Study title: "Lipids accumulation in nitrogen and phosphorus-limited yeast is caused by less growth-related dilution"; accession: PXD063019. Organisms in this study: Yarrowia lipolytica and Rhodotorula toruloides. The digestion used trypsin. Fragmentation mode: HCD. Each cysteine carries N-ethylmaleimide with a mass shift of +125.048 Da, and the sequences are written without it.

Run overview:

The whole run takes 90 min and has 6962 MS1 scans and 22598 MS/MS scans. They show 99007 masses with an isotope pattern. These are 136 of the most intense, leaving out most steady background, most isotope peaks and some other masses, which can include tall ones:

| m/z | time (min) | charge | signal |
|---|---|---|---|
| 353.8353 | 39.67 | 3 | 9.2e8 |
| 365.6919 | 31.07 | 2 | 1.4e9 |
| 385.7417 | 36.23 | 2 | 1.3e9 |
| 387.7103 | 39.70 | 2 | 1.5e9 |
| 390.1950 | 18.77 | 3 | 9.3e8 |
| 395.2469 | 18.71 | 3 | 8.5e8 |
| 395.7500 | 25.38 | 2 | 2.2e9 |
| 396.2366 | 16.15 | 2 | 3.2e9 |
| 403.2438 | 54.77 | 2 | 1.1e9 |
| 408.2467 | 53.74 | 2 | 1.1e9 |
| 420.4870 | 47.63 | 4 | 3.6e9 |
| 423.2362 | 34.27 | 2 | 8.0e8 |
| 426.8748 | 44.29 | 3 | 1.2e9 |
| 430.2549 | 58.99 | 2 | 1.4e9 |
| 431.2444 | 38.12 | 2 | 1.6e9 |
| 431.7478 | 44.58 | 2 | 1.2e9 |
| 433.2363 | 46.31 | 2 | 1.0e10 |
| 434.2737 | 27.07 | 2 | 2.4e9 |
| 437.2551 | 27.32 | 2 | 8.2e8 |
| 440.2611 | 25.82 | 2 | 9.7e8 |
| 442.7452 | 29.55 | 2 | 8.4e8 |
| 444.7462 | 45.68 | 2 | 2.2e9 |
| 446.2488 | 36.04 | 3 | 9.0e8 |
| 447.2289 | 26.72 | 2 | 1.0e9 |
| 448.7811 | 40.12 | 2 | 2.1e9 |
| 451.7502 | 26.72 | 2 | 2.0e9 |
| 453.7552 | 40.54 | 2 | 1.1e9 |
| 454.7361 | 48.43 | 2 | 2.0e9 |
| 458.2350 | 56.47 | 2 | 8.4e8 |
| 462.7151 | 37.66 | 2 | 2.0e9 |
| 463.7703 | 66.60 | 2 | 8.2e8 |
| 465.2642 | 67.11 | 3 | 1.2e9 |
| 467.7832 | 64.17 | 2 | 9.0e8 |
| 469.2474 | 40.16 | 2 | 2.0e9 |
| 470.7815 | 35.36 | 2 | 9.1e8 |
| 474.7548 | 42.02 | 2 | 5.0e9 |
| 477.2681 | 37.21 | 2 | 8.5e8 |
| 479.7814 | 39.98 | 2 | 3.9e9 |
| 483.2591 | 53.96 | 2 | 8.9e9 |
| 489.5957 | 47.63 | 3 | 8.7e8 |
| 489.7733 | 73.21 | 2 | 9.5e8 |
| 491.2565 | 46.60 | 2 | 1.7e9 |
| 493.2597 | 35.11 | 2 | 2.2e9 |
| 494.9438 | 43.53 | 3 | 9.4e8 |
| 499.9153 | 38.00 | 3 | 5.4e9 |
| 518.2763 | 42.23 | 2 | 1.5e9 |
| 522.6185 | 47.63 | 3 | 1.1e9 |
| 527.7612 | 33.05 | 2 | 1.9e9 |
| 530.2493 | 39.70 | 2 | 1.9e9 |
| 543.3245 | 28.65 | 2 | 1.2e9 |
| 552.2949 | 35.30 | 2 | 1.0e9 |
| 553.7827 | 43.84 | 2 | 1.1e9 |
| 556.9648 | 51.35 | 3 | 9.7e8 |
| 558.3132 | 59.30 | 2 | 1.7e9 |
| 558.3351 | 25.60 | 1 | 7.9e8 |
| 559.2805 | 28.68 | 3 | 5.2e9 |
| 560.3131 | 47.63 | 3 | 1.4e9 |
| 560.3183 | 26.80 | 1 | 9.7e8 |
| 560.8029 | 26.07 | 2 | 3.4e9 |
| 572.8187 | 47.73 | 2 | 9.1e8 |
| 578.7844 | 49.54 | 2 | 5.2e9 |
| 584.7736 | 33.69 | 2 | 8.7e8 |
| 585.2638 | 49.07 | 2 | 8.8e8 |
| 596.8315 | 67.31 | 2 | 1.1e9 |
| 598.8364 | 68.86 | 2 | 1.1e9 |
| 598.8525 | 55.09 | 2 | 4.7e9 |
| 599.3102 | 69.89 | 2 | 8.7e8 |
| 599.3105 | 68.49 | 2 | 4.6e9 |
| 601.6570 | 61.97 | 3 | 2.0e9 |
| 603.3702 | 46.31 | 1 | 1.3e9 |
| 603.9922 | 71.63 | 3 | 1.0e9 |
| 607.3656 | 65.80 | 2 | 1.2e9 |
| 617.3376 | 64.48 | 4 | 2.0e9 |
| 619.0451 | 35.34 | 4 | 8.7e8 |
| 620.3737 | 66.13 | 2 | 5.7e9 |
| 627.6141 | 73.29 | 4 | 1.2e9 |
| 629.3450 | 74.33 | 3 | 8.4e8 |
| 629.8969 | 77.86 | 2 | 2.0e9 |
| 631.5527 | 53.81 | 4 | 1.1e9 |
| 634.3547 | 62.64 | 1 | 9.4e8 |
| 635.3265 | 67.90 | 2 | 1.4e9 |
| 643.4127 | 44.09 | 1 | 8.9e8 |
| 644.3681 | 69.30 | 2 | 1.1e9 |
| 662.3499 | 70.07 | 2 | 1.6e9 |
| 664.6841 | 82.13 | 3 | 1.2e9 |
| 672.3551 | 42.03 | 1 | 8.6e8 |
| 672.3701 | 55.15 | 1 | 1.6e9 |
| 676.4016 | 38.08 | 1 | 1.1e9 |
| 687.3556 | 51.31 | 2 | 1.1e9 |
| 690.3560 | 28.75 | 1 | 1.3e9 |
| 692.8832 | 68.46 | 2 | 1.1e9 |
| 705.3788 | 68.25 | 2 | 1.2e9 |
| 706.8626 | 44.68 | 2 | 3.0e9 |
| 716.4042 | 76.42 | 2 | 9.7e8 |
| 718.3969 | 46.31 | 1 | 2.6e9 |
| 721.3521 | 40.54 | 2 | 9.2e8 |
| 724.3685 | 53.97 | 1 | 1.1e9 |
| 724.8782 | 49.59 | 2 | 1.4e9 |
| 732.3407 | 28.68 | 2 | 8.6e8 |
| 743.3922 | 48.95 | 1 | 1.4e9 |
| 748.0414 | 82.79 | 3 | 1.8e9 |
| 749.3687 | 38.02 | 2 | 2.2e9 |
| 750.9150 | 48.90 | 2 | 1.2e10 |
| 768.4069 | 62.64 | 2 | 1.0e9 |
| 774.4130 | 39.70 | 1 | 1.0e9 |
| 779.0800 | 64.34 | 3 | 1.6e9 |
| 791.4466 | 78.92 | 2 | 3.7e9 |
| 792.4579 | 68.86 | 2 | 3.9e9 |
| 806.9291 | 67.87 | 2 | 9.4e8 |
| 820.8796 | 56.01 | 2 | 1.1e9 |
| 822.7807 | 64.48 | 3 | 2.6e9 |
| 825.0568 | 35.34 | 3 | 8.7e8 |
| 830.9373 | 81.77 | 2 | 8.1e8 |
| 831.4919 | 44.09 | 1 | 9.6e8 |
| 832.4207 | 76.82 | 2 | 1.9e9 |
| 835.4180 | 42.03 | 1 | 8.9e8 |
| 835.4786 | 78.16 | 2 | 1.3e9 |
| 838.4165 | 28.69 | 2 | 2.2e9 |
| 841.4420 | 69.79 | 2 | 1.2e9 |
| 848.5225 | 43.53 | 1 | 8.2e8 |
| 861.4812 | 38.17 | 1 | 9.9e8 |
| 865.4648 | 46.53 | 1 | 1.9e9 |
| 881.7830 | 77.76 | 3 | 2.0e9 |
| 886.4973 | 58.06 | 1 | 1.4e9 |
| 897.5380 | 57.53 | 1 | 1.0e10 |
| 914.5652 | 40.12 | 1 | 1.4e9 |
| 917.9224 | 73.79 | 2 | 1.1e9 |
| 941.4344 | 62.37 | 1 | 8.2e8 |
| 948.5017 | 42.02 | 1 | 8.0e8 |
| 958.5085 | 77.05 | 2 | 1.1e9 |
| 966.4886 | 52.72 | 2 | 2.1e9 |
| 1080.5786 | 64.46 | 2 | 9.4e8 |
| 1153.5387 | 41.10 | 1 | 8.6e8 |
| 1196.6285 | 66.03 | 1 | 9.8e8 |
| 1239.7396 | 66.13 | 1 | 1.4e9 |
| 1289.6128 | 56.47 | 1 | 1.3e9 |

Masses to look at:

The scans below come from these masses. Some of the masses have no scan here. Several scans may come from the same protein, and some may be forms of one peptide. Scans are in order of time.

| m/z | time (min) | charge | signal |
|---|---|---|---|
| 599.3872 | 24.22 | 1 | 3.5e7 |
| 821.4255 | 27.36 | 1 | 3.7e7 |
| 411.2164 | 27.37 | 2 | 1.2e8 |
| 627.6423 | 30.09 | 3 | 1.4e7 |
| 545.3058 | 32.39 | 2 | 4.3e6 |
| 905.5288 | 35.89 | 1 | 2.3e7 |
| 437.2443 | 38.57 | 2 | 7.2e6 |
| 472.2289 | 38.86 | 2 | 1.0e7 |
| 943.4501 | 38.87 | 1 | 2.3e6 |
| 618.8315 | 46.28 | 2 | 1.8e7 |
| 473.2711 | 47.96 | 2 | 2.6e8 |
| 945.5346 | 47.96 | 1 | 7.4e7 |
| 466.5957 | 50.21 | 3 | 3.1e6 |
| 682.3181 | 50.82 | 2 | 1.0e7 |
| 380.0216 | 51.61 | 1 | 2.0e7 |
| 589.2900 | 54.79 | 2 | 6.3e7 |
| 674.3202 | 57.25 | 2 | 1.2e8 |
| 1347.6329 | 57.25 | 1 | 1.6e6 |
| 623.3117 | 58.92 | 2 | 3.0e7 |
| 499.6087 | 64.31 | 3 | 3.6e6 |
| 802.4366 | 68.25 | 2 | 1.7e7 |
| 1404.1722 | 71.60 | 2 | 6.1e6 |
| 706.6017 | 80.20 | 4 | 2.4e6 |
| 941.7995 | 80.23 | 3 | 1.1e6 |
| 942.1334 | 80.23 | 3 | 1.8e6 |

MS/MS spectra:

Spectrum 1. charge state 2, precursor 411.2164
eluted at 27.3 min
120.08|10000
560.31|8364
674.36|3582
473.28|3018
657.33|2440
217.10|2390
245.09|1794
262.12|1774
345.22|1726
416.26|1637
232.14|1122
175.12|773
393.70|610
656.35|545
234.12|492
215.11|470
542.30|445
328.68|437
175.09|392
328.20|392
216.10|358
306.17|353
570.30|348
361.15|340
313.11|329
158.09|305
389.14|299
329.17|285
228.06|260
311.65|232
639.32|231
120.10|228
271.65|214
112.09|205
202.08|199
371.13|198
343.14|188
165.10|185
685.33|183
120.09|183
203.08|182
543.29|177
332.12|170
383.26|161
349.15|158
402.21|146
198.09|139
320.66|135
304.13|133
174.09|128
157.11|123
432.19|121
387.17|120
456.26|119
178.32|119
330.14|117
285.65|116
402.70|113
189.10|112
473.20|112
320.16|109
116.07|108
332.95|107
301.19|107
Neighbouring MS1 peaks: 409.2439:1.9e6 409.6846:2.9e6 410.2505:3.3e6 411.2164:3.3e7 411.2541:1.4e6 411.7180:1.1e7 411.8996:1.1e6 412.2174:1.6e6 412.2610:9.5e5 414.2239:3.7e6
Peak labels: 175.12 y1+ +R, 232.14 y2+ +G, 345.22 y3+ +L, 416.26 y4+ +A, 473.28 y5+ +G, 560.31 y6+ +S, 674.36 y7+ +N, 262.12 b2+ +FN, 349.15 b3+ +S, 157.11 y1-H2O+, 158.09 y1-NH3+, 215.11 y2-NH3+, 328.20 y3-NH3+, 456.26 y5-NH3+, 542.30 y6-H2O+, 543.29 y6-NH3+, 271.65 y6-H2O++, 656.35 y7-H2O+, 657.33 y7-NH3+, 328.68 y7-H2O++, 245.09 b2-NH3+, 332.12 b3-NH3+, 389.14 b4-NH3+, 234.12 a2+, 402.21 p-H2O++, 402.70 p-NH3++, 174.09 NS-CO internal, 198.09 SGA-H2O internal, 202.08 NS internal, 216.10 SGA internal, 330.14 NSGA internal, 112.09 R-NH3 immonium, 120.08 F immonium
Best hit: FNSGALGR
Estimated confidence: secure, 99%

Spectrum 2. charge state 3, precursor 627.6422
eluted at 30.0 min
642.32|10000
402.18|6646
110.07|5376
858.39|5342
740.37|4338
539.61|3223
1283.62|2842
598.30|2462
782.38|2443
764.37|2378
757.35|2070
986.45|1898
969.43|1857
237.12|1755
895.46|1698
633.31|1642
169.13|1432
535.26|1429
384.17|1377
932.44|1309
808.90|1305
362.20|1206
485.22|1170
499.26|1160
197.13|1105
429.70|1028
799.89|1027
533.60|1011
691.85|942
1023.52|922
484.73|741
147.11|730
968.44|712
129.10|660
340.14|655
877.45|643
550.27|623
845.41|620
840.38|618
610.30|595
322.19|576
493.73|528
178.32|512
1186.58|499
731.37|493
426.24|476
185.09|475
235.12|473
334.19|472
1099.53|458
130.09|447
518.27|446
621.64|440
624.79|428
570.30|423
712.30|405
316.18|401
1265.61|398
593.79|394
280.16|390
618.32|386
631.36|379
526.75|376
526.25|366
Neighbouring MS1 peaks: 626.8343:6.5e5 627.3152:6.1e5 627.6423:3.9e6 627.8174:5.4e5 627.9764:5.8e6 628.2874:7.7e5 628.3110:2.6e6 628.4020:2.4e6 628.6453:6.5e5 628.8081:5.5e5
Peak labels: 147.11 y1+ +K, 362.20 y3+ +SQ, 499.26 y4+ +H, 757.35 y6+ +EE, 858.39 y7+ +T, 429.70 y7++, 986.45 y8+ +Q, 493.73 y8++, 1099.53 y9+ +L, 550.27 y9++, 1186.58 y10+ +S, 593.79 y10++, 1283.62 y11+ +P, 642.32 y11++, 691.85 y12++ +V, 740.37 y13++ +P, 808.90 y14++ +H, 539.61 y14+++, 402.18 b3+ +TYH, 598.30 b5+ +PV, 782.38 b7+ +PS, 895.46 b8+ +L, 1023.52 b9+ +Q, 129.10 y1-H2O+, 130.09 y1-NH3+, 610.30 y5-H2O+, 840.38 y7-H2O+, 968.44 y8-H2O+, 969.43 y8-NH3+, 484.73 y8-H2O++, 485.22 y8-NH3++, 1265.61 y11-H2O+, 633.31 y11-H2O++, 731.37 y13-H2O++, 799.89 y14-H2O++, 384.17 b3-H2O+, 764.37 b7-H2O+, 877.45 b8-H2O+, 237.12 a2+, 570.30 a5+, 621.64 p-H2O+++, 169.13 PV-CO internal, 185.09 PS internal, 197.13 PV internal, 235.12 HP internal, 334.19 HPV internal, 426.24 PSLQ internal, 110.07 H immonium
Best hit: TYHPVPSLQTEEHSQK
Estimated confidence: secure, 99%

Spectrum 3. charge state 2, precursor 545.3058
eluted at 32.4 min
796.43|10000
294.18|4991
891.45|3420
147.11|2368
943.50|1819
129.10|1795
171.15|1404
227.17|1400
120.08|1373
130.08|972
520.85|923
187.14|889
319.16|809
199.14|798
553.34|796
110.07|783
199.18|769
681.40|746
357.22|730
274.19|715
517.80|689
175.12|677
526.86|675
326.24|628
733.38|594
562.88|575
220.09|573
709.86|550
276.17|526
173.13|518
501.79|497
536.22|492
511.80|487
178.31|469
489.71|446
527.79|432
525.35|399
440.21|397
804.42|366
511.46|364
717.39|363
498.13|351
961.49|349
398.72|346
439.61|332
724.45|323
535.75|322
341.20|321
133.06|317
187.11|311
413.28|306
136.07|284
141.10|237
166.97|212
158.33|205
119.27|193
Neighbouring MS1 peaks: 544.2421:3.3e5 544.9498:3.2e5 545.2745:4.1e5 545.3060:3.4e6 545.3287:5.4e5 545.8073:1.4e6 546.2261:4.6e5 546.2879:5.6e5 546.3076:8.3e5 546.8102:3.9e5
Peak labels: 147.11 y1+ +K, 294.18 y2+ +F, 733.38 y6+, 501.79 y8++ +LR, 357.22 b3+ +SLR, 553.34 b5+ +PV, 681.40 b6+ +Q, 341.20 b6++, 796.43 b7+ +D, 398.72 b7++, 943.50 b8+ +F, 129.10 y1-H2O+, 130.08 y1-NH3+, 276.17 y2-H2O+, 173.13 a2+, 525.35 a5+, 440.21 PVQD internal, 120.08 F immonium
Best hit: SLRPVQDFK
Estimated confidence: probable, 90%

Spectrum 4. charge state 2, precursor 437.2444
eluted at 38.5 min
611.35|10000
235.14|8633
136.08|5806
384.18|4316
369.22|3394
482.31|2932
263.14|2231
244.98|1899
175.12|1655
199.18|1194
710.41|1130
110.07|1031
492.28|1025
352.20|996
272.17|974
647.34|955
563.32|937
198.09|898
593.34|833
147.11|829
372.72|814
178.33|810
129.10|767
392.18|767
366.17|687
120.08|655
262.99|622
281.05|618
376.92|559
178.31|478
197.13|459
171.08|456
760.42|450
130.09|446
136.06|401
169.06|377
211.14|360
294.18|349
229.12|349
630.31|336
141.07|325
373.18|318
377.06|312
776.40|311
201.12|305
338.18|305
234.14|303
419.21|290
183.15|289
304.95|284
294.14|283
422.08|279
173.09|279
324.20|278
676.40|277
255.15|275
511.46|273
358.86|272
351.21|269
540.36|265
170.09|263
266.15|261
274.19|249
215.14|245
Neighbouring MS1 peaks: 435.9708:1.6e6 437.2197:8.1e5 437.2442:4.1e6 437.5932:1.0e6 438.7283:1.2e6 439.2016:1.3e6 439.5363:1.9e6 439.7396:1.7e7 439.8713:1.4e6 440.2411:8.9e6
Peak labels: 175.12 y1+ +R, 272.17 y2+ +P, 369.22 y3+ +P, 482.31 y4+ +L, 611.35 y5+ +E, 710.41 y6+ +V, 263.14 b2+ +YV, 392.18 b3+ +E, 255.15 y2-NH3+, 352.20 y3-NH3+, 593.34 y5-H2O+, 235.14 a2+, 183.15 LP-CO internal, 201.12 VE-CO internal, 211.14 LP internal, 229.12 VE internal, 136.08 Y immonium
Best hit: YVELPPR
Estimated confidence: secure, 99%

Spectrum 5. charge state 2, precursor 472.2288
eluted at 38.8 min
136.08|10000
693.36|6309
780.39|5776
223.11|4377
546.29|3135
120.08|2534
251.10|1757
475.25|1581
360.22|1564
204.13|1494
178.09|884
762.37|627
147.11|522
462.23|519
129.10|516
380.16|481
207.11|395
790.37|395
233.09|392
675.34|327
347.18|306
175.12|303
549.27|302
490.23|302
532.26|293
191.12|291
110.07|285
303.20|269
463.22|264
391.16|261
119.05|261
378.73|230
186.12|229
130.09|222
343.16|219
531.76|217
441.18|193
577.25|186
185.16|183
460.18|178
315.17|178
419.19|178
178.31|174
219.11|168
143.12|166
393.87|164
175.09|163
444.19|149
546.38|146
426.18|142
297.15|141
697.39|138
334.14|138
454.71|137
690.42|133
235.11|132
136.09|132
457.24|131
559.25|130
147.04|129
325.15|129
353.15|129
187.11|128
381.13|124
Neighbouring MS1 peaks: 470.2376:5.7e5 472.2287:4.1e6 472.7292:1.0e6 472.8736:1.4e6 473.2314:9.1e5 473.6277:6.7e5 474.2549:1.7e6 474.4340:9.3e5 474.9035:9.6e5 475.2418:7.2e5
Peak labels: 147.11 y1+ +K, 204.13 y2+ +G, 303.20 y3+ +V, 360.22 y4+ +G, 475.25 y5+ +D, 546.29 y6+ +A, 693.36 y7+ +F, 347.18 y7++, 780.39 y8+ +S, 251.10 b2+ +YS, 129.10 y1-H2O+, 130.09 y1-NH3+, 186.12 y2-H2O+, 187.11 y2-NH3+, 457.24 y5-H2O+, 762.37 y8-H2O+, 233.09 b2-H2O+, 380.16 b3-H2O+, 223.11 a2+, 463.22 p-H2O++, 191.12 FA-CO internal, 207.11 SF-CO internal, 219.11 FA internal, 235.11 SF internal, 334.14 FAD internal, 343.16 ADGV internal, 391.16 FADG internal, 120.08 F immonium, 136.08 Y immonium
Best hit: YSFADGVGK
Estimated confidence: secure, 99%

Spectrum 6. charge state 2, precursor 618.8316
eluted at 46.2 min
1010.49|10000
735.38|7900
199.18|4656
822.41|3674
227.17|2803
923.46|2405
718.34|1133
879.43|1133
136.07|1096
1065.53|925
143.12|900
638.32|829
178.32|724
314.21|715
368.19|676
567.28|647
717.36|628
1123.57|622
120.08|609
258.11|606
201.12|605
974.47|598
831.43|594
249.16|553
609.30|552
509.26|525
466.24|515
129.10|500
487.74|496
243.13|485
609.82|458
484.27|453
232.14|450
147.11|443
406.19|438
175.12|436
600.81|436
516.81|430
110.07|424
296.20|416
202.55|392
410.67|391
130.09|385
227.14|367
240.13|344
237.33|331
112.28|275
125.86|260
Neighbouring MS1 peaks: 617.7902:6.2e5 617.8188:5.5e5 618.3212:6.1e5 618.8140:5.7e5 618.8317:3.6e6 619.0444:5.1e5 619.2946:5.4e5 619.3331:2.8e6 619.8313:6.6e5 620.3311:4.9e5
Peak labels: 175.12 y1+ +R, 466.24 y4+ +GFS, 567.28 y5+ +T, 638.32 y6+ +A, 735.38 y7+ +P, 368.19 y7++, 822.41 y8+ +S, 923.46 y9+ +T, 1010.49 y10+ +S, 1123.57 y11+ +L, 227.17 b2+ +LL, 314.21 b3+ +S, 717.36 y7-H2O+, 718.34 y7-NH3+, 296.20 b3-H2O+, 484.27 b5-H2O+, 199.18 a2+, 609.82 p-H2O++, 201.12 LS internal, 120.08 F immonium
Best hit: LLSTSPATGFSR
Estimated confidence: secure, 99%

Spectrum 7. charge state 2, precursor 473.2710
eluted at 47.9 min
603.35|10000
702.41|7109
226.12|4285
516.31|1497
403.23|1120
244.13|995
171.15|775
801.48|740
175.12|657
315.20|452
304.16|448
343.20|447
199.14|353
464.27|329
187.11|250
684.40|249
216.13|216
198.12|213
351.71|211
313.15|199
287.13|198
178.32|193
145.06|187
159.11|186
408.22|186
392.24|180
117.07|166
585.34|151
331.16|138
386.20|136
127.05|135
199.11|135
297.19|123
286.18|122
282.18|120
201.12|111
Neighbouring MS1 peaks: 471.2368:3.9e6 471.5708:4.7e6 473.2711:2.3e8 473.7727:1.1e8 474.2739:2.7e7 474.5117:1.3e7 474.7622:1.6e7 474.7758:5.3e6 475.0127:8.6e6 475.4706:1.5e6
Peak labels: 175.12 y1+ +R, 304.16 y2+ +E, 403.23 y3+ +V, 516.31 y4+ +L, 603.35 y5+ +S, 702.41 y6+ +V, 351.71 y6++, 801.48 y7+ +V, 145.06 b2+ +GS, 244.13 b3+ +V, 343.20 b4+ +V, 287.13 y2-NH3+, 386.20 y3-NH3+, 585.34 y5-H2O+, 684.40 y6-H2O+, 392.24 y7-H2O++, 127.05 b2-H2O+, 226.12 b3-H2O+, 117.07 a2+, 216.13 a3+, 315.20 a4+, 464.27 p-H2O++, 159.11 SV-CO internal, 171.15 VV-CO internal, 187.11 SV internal, 199.14 VV internal, 201.12 SL internal, 286.18 SVV internal
Best hit: GSVVSLVER
Estimated confidence: secure, 99%

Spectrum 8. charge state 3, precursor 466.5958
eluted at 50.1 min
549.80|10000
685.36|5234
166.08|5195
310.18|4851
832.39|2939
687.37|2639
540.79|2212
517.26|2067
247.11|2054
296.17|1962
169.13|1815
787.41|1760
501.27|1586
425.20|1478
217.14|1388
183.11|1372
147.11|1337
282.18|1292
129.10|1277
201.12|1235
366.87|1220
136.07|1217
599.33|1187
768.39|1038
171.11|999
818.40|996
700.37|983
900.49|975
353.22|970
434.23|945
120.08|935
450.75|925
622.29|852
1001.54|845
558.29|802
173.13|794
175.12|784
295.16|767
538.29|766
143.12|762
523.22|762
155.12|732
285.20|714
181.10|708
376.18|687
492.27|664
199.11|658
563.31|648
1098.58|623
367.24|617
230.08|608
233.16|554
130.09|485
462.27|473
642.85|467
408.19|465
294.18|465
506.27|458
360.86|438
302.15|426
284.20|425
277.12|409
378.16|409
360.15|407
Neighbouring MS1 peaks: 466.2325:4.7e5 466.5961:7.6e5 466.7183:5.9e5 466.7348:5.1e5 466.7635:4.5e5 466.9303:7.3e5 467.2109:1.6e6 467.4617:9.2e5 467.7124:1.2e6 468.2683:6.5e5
Peak labels: 175.12 y1+ +R, 462.27 y4+ +SSL, 563.31 y5+ +T, 700.37 y6+ +H, 787.41 y7+ +S, 900.49 y8+ +L, 450.75 y8++, 1001.54 y9+ +T, 501.27 y9++, 1098.58 y10+ +P, 549.80 y10++, 366.87 y10+++, 599.33 y11++ +V, 642.85 y12++ +S, 201.12 b2+ +LS, 492.27 y9-H2O++, 540.79 y10-H2O++, 183.11 b2-H2O+, 282.18 b3-H2O+, 173.13 a2+
Best hit: LSVPTLSHTSSLR
Estimated confidence: secure, 99%

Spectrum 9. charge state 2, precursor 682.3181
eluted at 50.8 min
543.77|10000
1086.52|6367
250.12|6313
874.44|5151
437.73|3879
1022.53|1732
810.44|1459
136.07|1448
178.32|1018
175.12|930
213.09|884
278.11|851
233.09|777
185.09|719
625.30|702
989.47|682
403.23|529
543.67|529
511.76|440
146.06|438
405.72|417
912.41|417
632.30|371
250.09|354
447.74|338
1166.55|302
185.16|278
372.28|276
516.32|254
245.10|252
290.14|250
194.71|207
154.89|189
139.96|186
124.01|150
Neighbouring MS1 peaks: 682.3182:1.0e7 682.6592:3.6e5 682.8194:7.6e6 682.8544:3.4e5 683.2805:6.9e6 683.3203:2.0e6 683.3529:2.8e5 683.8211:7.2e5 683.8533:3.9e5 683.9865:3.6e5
Peak labels: 175.12 y1+ +R, 290.14 y2+ +D, 403.23 y3+ +I, 516.32 y4+ +I, 874.44 y7+ +PNM(ox), 437.73 y7++, 989.47 y8+ +D, 1086.52 y9+ +P, 543.77 y9++, 625.30 y10++ +Y, 278.11 b2+ +NY, 810.44 y7-CH4SO+, 405.72 y7-CH4SO++, 1022.53 y9-CH4SO+, 511.76 y9-CH4SO++, 250.12 a2+, 185.09 PD-CO internal, 213.09 PD internal, 136.07 Y immonium
Best hit: NYPDPNM(ox)IIDR
Estimated confidence: secure, 99%

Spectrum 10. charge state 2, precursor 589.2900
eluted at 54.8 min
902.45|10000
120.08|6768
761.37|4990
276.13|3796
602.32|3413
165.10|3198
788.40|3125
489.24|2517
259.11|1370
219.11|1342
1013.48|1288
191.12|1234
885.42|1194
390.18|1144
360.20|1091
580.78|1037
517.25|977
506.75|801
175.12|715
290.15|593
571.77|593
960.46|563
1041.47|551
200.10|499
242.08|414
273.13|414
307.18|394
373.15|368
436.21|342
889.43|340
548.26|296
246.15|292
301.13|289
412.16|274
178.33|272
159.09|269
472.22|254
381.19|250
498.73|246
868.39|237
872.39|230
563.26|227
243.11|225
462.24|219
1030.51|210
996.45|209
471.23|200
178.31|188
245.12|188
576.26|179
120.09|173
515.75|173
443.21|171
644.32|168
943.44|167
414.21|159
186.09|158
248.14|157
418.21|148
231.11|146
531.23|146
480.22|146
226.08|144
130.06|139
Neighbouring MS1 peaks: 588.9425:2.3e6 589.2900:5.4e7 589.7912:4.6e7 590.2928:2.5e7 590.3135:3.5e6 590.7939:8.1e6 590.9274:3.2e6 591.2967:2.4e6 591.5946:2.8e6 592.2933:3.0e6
Peak labels: 175.12 y1+ +R, 246.15 y2+ +A, 360.20 y3+ +N, 489.24 y4+ +E, 245.12 y4++, 602.32 y5+ +L, 788.40 y6+ +W, 902.45 y7+ +N, 1030.51 y8+ +Q, 515.75 y8++, 276.13 b2+ +FQ, 390.18 b3+ +N, 576.26 b4+ +W, 471.23 y4-H2O+, 472.22 y4-NH3+, 885.42 y7-NH3+, 443.21 y7-NH3++, 1013.48 y8-NH3+, 506.75 y8-H2O++, 259.11 b2-NH3+, 373.15 b3-NH3+, 248.14 a2+, 548.26 a4+, 580.78 p-NH3++, 186.09 NA internal, 243.11 QN internal, 273.13 NW-CO internal, 301.13 NW internal, 414.21 NWL internal, 120.08 F immonium, 159.09 W immonium
Best hit: FQNWLENAR
Estimated confidence: secure, 99%

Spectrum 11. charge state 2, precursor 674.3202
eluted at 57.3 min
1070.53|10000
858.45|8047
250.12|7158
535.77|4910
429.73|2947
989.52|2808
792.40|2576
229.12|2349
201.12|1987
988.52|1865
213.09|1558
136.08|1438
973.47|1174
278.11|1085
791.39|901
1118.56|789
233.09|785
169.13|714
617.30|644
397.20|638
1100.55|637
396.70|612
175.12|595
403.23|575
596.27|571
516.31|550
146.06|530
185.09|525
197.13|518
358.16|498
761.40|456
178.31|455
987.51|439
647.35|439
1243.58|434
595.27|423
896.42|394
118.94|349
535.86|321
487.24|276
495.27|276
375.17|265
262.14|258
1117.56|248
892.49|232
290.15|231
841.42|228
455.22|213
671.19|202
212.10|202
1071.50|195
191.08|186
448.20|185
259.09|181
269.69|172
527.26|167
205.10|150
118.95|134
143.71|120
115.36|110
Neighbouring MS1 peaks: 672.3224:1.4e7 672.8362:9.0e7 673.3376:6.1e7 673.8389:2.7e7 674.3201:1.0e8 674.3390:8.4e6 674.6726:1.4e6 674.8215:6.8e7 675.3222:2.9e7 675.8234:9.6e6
Against scan 9, this peptide measures about 16.00 Da lighter. Recurring here: that scan's b2+, y1+, y2+, y3+ and y4+. Moved by the same mass, divided by the ion's charge: scan 9's y7+ to 858.45, y7++ to 429.73, y8+ to 973.47, y9+ to 1070.53, y9++ to 535.77.
Peak labels: 175.12 y1+ +R, 290.15 y2+ +D, 403.23 y3+ +I, 516.31 y4+ +I, 647.35 y5+ +M, 761.40 y6+ +N, 858.45 y7+ +P, 429.73 y7++, 973.47 y8+ +D, 487.24 y8++, 1070.53 y9+ +P, 535.77 y9++, 617.30 y10++ +Y, 278.11 b2+ +NY, 375.17 b3+ +P, 841.42 y7-NH3+, 527.26 y9-NH3++, 250.12 a2+, 185.09 PD-CO internal, 212.10 PN internal, 213.09 PD internal, 136.08 Y immonium
Best hit: NYPDPNMIIDR
Estimated confidence: secure, 99%
Apparently also in the isolation window: VEEPVPVFADDK [z=2] - 229.12 b2+, 262.14 y2+, 358.16 b3+, 448.20 y4+, 455.22 b4+, 595.27 y5+, 791.39 y7+, 987.51 y9+

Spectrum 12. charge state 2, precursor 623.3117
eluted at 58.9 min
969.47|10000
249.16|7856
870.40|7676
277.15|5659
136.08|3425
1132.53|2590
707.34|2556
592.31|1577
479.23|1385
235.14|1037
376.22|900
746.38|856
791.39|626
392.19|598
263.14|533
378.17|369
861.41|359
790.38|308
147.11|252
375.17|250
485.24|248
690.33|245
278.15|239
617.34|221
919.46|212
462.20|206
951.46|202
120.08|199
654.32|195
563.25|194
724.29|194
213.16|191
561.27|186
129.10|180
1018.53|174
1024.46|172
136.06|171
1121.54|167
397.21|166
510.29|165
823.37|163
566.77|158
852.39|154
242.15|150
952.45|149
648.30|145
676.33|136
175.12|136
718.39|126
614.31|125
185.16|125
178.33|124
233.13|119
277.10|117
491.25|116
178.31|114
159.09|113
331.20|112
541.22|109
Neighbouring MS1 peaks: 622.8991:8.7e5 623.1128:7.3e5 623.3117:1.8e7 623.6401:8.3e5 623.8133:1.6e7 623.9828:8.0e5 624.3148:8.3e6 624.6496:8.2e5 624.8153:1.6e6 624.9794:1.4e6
Peak labels: 147.11 y1+ +K, 278.15 y2+ +M, 392.19 y3+ +N, 479.23 y4+ +S, 592.31 y5+ +I, 707.34 y6+ +D, 870.40 y7+ +Y, 969.47 y8+ +V, 485.24 y8++, 1132.53 y9+ +Y, 566.77 y9++, 277.15 b2+ +IY, 376.22 b3+ +V, 654.32 b5+ +YD, 129.10 y1-H2O+, 375.17 y3-NH3+, 462.20 y4-NH3+, 852.39 y7-H2O+, 952.45 y8-NH3+, 249.16 a2+, 614.31 p-H2O++, 235.14 YV-CO internal, 263.14 YV internal, 378.17 VYD internal, 491.25 VYDI internal, 136.08 Y immonium
Best hit: IYVYDISNMK
Estimated confidence: secure, 99%

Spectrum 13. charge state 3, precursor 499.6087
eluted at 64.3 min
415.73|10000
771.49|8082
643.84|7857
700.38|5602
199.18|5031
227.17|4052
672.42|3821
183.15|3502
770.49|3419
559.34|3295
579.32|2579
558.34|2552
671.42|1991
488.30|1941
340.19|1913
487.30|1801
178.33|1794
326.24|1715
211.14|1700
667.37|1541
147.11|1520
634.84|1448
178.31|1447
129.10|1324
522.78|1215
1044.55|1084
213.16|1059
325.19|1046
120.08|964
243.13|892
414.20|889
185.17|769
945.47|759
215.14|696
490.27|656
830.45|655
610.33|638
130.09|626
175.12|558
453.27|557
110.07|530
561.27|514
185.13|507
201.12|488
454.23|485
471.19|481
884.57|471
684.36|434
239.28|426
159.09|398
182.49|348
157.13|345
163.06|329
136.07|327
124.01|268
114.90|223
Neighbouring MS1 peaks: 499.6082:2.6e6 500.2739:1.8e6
Peak labels: 147.11 y1+ +K, 561.27 y5+, 830.45 y7+ +LR, 415.73 y7++, 945.47 y8+ +D, 1044.55 y9+ +V, 522.78 y9++, 579.32 y10++ +I, 643.84 y11++ +E, 700.38 y12++ +L, 211.14 b2+ +PL, 340.19 b3+ +E, 453.27 b4+ +I, 667.37 b6+ +VD, 610.33 b11++, 129.10 y1-H2O+, 130.09 y1-NH3+, 634.84 y11-H2O++, 183.15 a2+, 185.17 IV-CO internal, 213.16 IV internal, 215.14 LE-CO internal, 243.13 LE internal
Best hit: PLEIVDLRPEGMK
Estimated confidence: secure, 99%

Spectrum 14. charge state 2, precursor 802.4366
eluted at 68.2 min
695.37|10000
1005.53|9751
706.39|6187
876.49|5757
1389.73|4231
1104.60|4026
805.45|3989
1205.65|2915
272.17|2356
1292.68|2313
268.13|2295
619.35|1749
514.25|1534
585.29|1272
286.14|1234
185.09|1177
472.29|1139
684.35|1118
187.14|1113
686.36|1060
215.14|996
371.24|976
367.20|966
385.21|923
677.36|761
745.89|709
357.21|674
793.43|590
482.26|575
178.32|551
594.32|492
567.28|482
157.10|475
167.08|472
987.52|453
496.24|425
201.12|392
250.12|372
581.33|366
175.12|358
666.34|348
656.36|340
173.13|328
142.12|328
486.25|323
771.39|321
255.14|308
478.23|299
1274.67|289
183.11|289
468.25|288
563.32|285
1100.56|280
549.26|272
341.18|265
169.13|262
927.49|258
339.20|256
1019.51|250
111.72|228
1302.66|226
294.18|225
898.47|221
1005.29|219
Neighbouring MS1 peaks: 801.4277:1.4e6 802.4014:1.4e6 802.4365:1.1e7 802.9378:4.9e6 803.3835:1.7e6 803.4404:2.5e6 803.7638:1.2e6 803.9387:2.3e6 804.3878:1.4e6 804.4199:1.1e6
Peak labels: 175.12 y1+ +R, 272.17 y2+ +P, 371.24 y3+ +V, 472.29 y4+ +T, 619.35 y5+ +F, 706.39 y6+ +S, 805.45 y7+ +V, 876.49 y8+ +A, 1005.53 y9+ +E, 1104.60 y10+ +V, 1205.65 y11+ +T, 1292.68 y12+ +S, 1389.73 y13+ +P, 695.37 y13++, 745.89 y14++ +T, 215.14 b2+ +LT, 255.14 y2-NH3+, 987.52 y9-H2O+, 594.32 y11-H2O++, 1274.67 y12-H2O+, 686.36 y13-H2O++, 294.18 b3-H2O+, 482.26 b5-H2O+, 581.33 b6-H2O+, 187.14 a2+, 793.43 p-H2O++, 157.10 PS-CO internal, 167.08 PS-H2O internal, 173.13 TV-CO internal, 183.11 TV-H2O internal, 185.09 PS internal, 201.12 TV internal, 268.13 TPS-H2O internal, 286.14 TPS internal, 385.21 PSTV internal, 514.25 PSTVE internal, 585.29 PSTVEA internal
Best hit: LTPSTVEAVSFTVPR
Estimated confidence: secure, 99%

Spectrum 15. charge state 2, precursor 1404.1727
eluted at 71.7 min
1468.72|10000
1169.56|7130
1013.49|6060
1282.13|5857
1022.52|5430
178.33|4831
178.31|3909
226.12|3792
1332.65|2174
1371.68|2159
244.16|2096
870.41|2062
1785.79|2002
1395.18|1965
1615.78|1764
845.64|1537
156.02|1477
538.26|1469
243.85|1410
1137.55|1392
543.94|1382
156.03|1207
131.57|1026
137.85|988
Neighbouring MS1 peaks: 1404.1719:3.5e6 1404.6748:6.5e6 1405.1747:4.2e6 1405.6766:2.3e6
Peak labels: 244.16 y2+ +PK, 1022.52 y9+, 1137.55 y10+ +D, 1371.68 y12+ +PH, 1468.72 y13+ +P, 1615.78 y14+ +F, 1013.49 y18++, 1169.56 y21++ +PTN, 1282.13 y23++ +PQ, 1332.65 y24++ +T, 1785.79 b16+, 1395.18 p-H2O++, 226.12 PQ internal
Best hit: (ac)-TTPQPTNPNAQFPPHDPTAQFSFPK
Estimated confidence: probable, 90%

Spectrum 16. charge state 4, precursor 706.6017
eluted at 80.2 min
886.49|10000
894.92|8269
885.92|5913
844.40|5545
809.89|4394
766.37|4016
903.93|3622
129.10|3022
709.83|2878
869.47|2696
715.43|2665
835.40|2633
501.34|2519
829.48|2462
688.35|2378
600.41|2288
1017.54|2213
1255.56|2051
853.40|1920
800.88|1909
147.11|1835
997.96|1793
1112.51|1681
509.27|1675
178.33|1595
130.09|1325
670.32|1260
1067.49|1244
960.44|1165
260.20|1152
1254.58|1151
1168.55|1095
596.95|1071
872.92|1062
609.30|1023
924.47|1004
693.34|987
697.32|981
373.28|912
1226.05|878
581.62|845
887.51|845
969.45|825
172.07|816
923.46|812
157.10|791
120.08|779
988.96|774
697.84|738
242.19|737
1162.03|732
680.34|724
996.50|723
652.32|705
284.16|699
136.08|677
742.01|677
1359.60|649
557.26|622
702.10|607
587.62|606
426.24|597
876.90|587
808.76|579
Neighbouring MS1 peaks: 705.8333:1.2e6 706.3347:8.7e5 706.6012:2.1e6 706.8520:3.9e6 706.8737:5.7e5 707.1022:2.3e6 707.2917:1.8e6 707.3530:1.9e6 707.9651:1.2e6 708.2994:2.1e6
Peak labels: 147.11 y1+ +K, 260.20 y2+ +L, 373.28 y3+ +L, 501.34 y4+ +Q, 600.41 y5+ +V, 715.43 y6+ +D, 829.48 y7+ +N, 886.49 y8+ +G, 1017.54 y9+ +M, 509.27 y9++, 1067.49 b9+, 652.32 b11++ +VH, 709.83 b12++ +D, 766.37 b13++ +L, 809.89 b14++ +S, 853.40 b15++ +S, 903.93 b16++ +T, 969.45 b17++ +M, 997.96 b18++ +G, 1112.51 b20++ +ND, 1162.03 b21++ +V, 1226.05 b22++ +Q, 129.10 y1-H2O+, 130.09 y1-NH3+, 242.19 y2-H2O+, 869.47 y8-NH3+, 284.16 b3-H2O+, 800.88 b14-H2O++, 844.40 b15-H2O++, 894.92 b16-H2O++, 960.44 b17-H2O++, 988.96 b18-H2O++, 702.10 p-H2O++++, 172.07 GN internal, 120.08 F immonium, 136.08 Y immonium
Best hit: TSLKPDYFDVHDLSSTMGNDVQLLK
Estimated confidence: secure, 99%

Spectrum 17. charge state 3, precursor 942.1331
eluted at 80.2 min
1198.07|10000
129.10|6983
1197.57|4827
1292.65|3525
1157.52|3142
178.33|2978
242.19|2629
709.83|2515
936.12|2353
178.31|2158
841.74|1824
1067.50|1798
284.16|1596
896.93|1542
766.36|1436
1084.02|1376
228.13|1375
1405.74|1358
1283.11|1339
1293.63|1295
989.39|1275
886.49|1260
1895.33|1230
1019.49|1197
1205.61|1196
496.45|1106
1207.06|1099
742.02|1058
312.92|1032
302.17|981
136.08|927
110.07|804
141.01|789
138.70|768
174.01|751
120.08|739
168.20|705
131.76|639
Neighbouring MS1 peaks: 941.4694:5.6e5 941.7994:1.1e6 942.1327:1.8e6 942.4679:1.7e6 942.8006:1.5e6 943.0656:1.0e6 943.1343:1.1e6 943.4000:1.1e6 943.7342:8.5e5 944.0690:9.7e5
Peak labels: 886.49 y8+, 1205.61 y11+ +STM, 1292.65 y12+ +S, 1405.74 y13+ +L, 1197.57 y21++, 302.17 b3+ +TSL, 1067.50 b9+, 709.83 b12++ +VHD, 766.36 b13++ +L, 129.10 y1-H2O+, 242.19 y2-H2O+, 284.16 b3-H2O+, 936.12 p-NH3+++, 110.07 H immonium, 120.08 F immonium, 136.08 Y immonium, 1198.07 y21++ isotope
Best hit: TSLKPDYFDVHDLSSTMGNDVQLLK picked at isotope +1
Estimated confidence: probable, 90%

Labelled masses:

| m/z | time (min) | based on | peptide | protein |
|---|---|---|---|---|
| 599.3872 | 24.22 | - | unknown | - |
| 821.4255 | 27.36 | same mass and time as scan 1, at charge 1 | FNSGALGR | NIP1 |
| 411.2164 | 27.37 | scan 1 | FNSGALGR | NIP1 |
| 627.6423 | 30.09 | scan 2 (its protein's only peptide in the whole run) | TYHPVPSLQTEEHSQK | Proteophosphoglycan ppg4 (A0A0K3CE78) (rests on one peptide) |
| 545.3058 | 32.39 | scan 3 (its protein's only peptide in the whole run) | SLRPVQDFK | Uncharacterized protein (A0A0K3CFQ8) (rests on one peptide) |
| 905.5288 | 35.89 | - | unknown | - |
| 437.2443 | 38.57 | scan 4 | YVELPPR | Isoleucine--tRNA ligase, cytoplasmic (A0A2T0AEL0) |
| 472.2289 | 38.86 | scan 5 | YSFADGVGK | Isoleucine--tRNA ligase, cytoplasmic (A0A2T0AEL0) |
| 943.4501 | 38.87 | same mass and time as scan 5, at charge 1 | YSFADGVGK | Isoleucine--tRNA ligase, cytoplasmic (A0A2T0AEL0) |
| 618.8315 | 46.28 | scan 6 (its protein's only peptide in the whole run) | LLSTSPATGFSR | BY PROTMAP: gi|647396450|emb|CDR38666.1| RHTO0S03e11914g1_1 [Rhodosporidium toruloides] (A0A0K3CP02) (rests on one peptide) |
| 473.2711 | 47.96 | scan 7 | GSVVSLVER | NIP1 |
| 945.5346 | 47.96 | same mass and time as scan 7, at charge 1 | GSVVSLVER | NIP1 |
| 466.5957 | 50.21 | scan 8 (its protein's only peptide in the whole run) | LSVPTLSHTSSLR | BY PROTMAP: gi|647395296|emb|CDR36603.1| RHTO0S02e04346g1_1 [Rhodosporidium toruloides] (A0A0K3CI53) (rests on one peptide) |
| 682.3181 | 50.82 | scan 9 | NYPDPNM(ox)IIDR | Isoleucine--tRNA ligase, cytoplasmic (A0A2T0AEL0) |
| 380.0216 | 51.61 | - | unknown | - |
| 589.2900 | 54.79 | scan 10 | FQNWLENAR | Isoleucine--tRNA ligase, cytoplasmic (A0A2T0AEL0) |
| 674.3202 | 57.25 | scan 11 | NYPDPNMIIDR | Isoleucine--tRNA ligase, cytoplasmic (A0A2T0AEL0) |
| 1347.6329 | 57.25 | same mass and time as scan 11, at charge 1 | NYPDPNMIIDR | Isoleucine--tRNA ligase, cytoplasmic (A0A2T0AEL0) |
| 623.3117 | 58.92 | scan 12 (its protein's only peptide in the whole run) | IYVYDISNMK | Autophagy-related protein 18 (A0A511KI58) (rests on one peptide) |
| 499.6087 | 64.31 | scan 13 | PLEIVDLRPEGMK | Coronin (A0A0K3CBL6) |
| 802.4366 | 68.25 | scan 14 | LTPSTVEAVSFTVPR | Coronin (A0A0K3CBL6) |
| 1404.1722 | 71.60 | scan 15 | (ac)-TTPQPTNPNAQFPPHDPTAQFSFPK | Isoleucine--tRNA ligase, cytoplasmic (A0A2T0AEL0) |
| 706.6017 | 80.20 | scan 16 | TSLKPDYFDVHDLSSTMGNDVQLLK | Coronin (A0A0K3CBL6) |
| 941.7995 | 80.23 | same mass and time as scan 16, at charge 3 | TSLKPDYFDVHDLSSTMGNDVQLLK | Coronin (A0A0K3CBL6) |
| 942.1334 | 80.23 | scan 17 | TSLKPDYFDVHDLSSTMGNDVQLLK picked at isotope +1 | Coronin (A0A0K3CBL6) |

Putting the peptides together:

- Scans 1 and 7: 2 peptides of Eukaryotic translation initiation factor 3 subunit C (NIP1, A0A2T0AEI7). These scans cover residues 323-331 and 823-830 of its 834 residues.
- Scans 4, 5, 9, 10, 11 and 15: 5 peptides of Isoleucine--tRNA ligase, cytoplasmic (AAT19DRAFT_13446, A0A2T0AEL0). These scans cover residues 2-26, 466-474, 646-656, 991-997 and 1056-1064 of its 1117 residues.
- Scans 13, 14, 16 and 17: 3 peptides of Coronin (FGENESH: predicted gene_3.247, A0A0K3CBL6). These scans cover residues 834-858, 1167-1181 and 1215-1227 of its 1709 residues.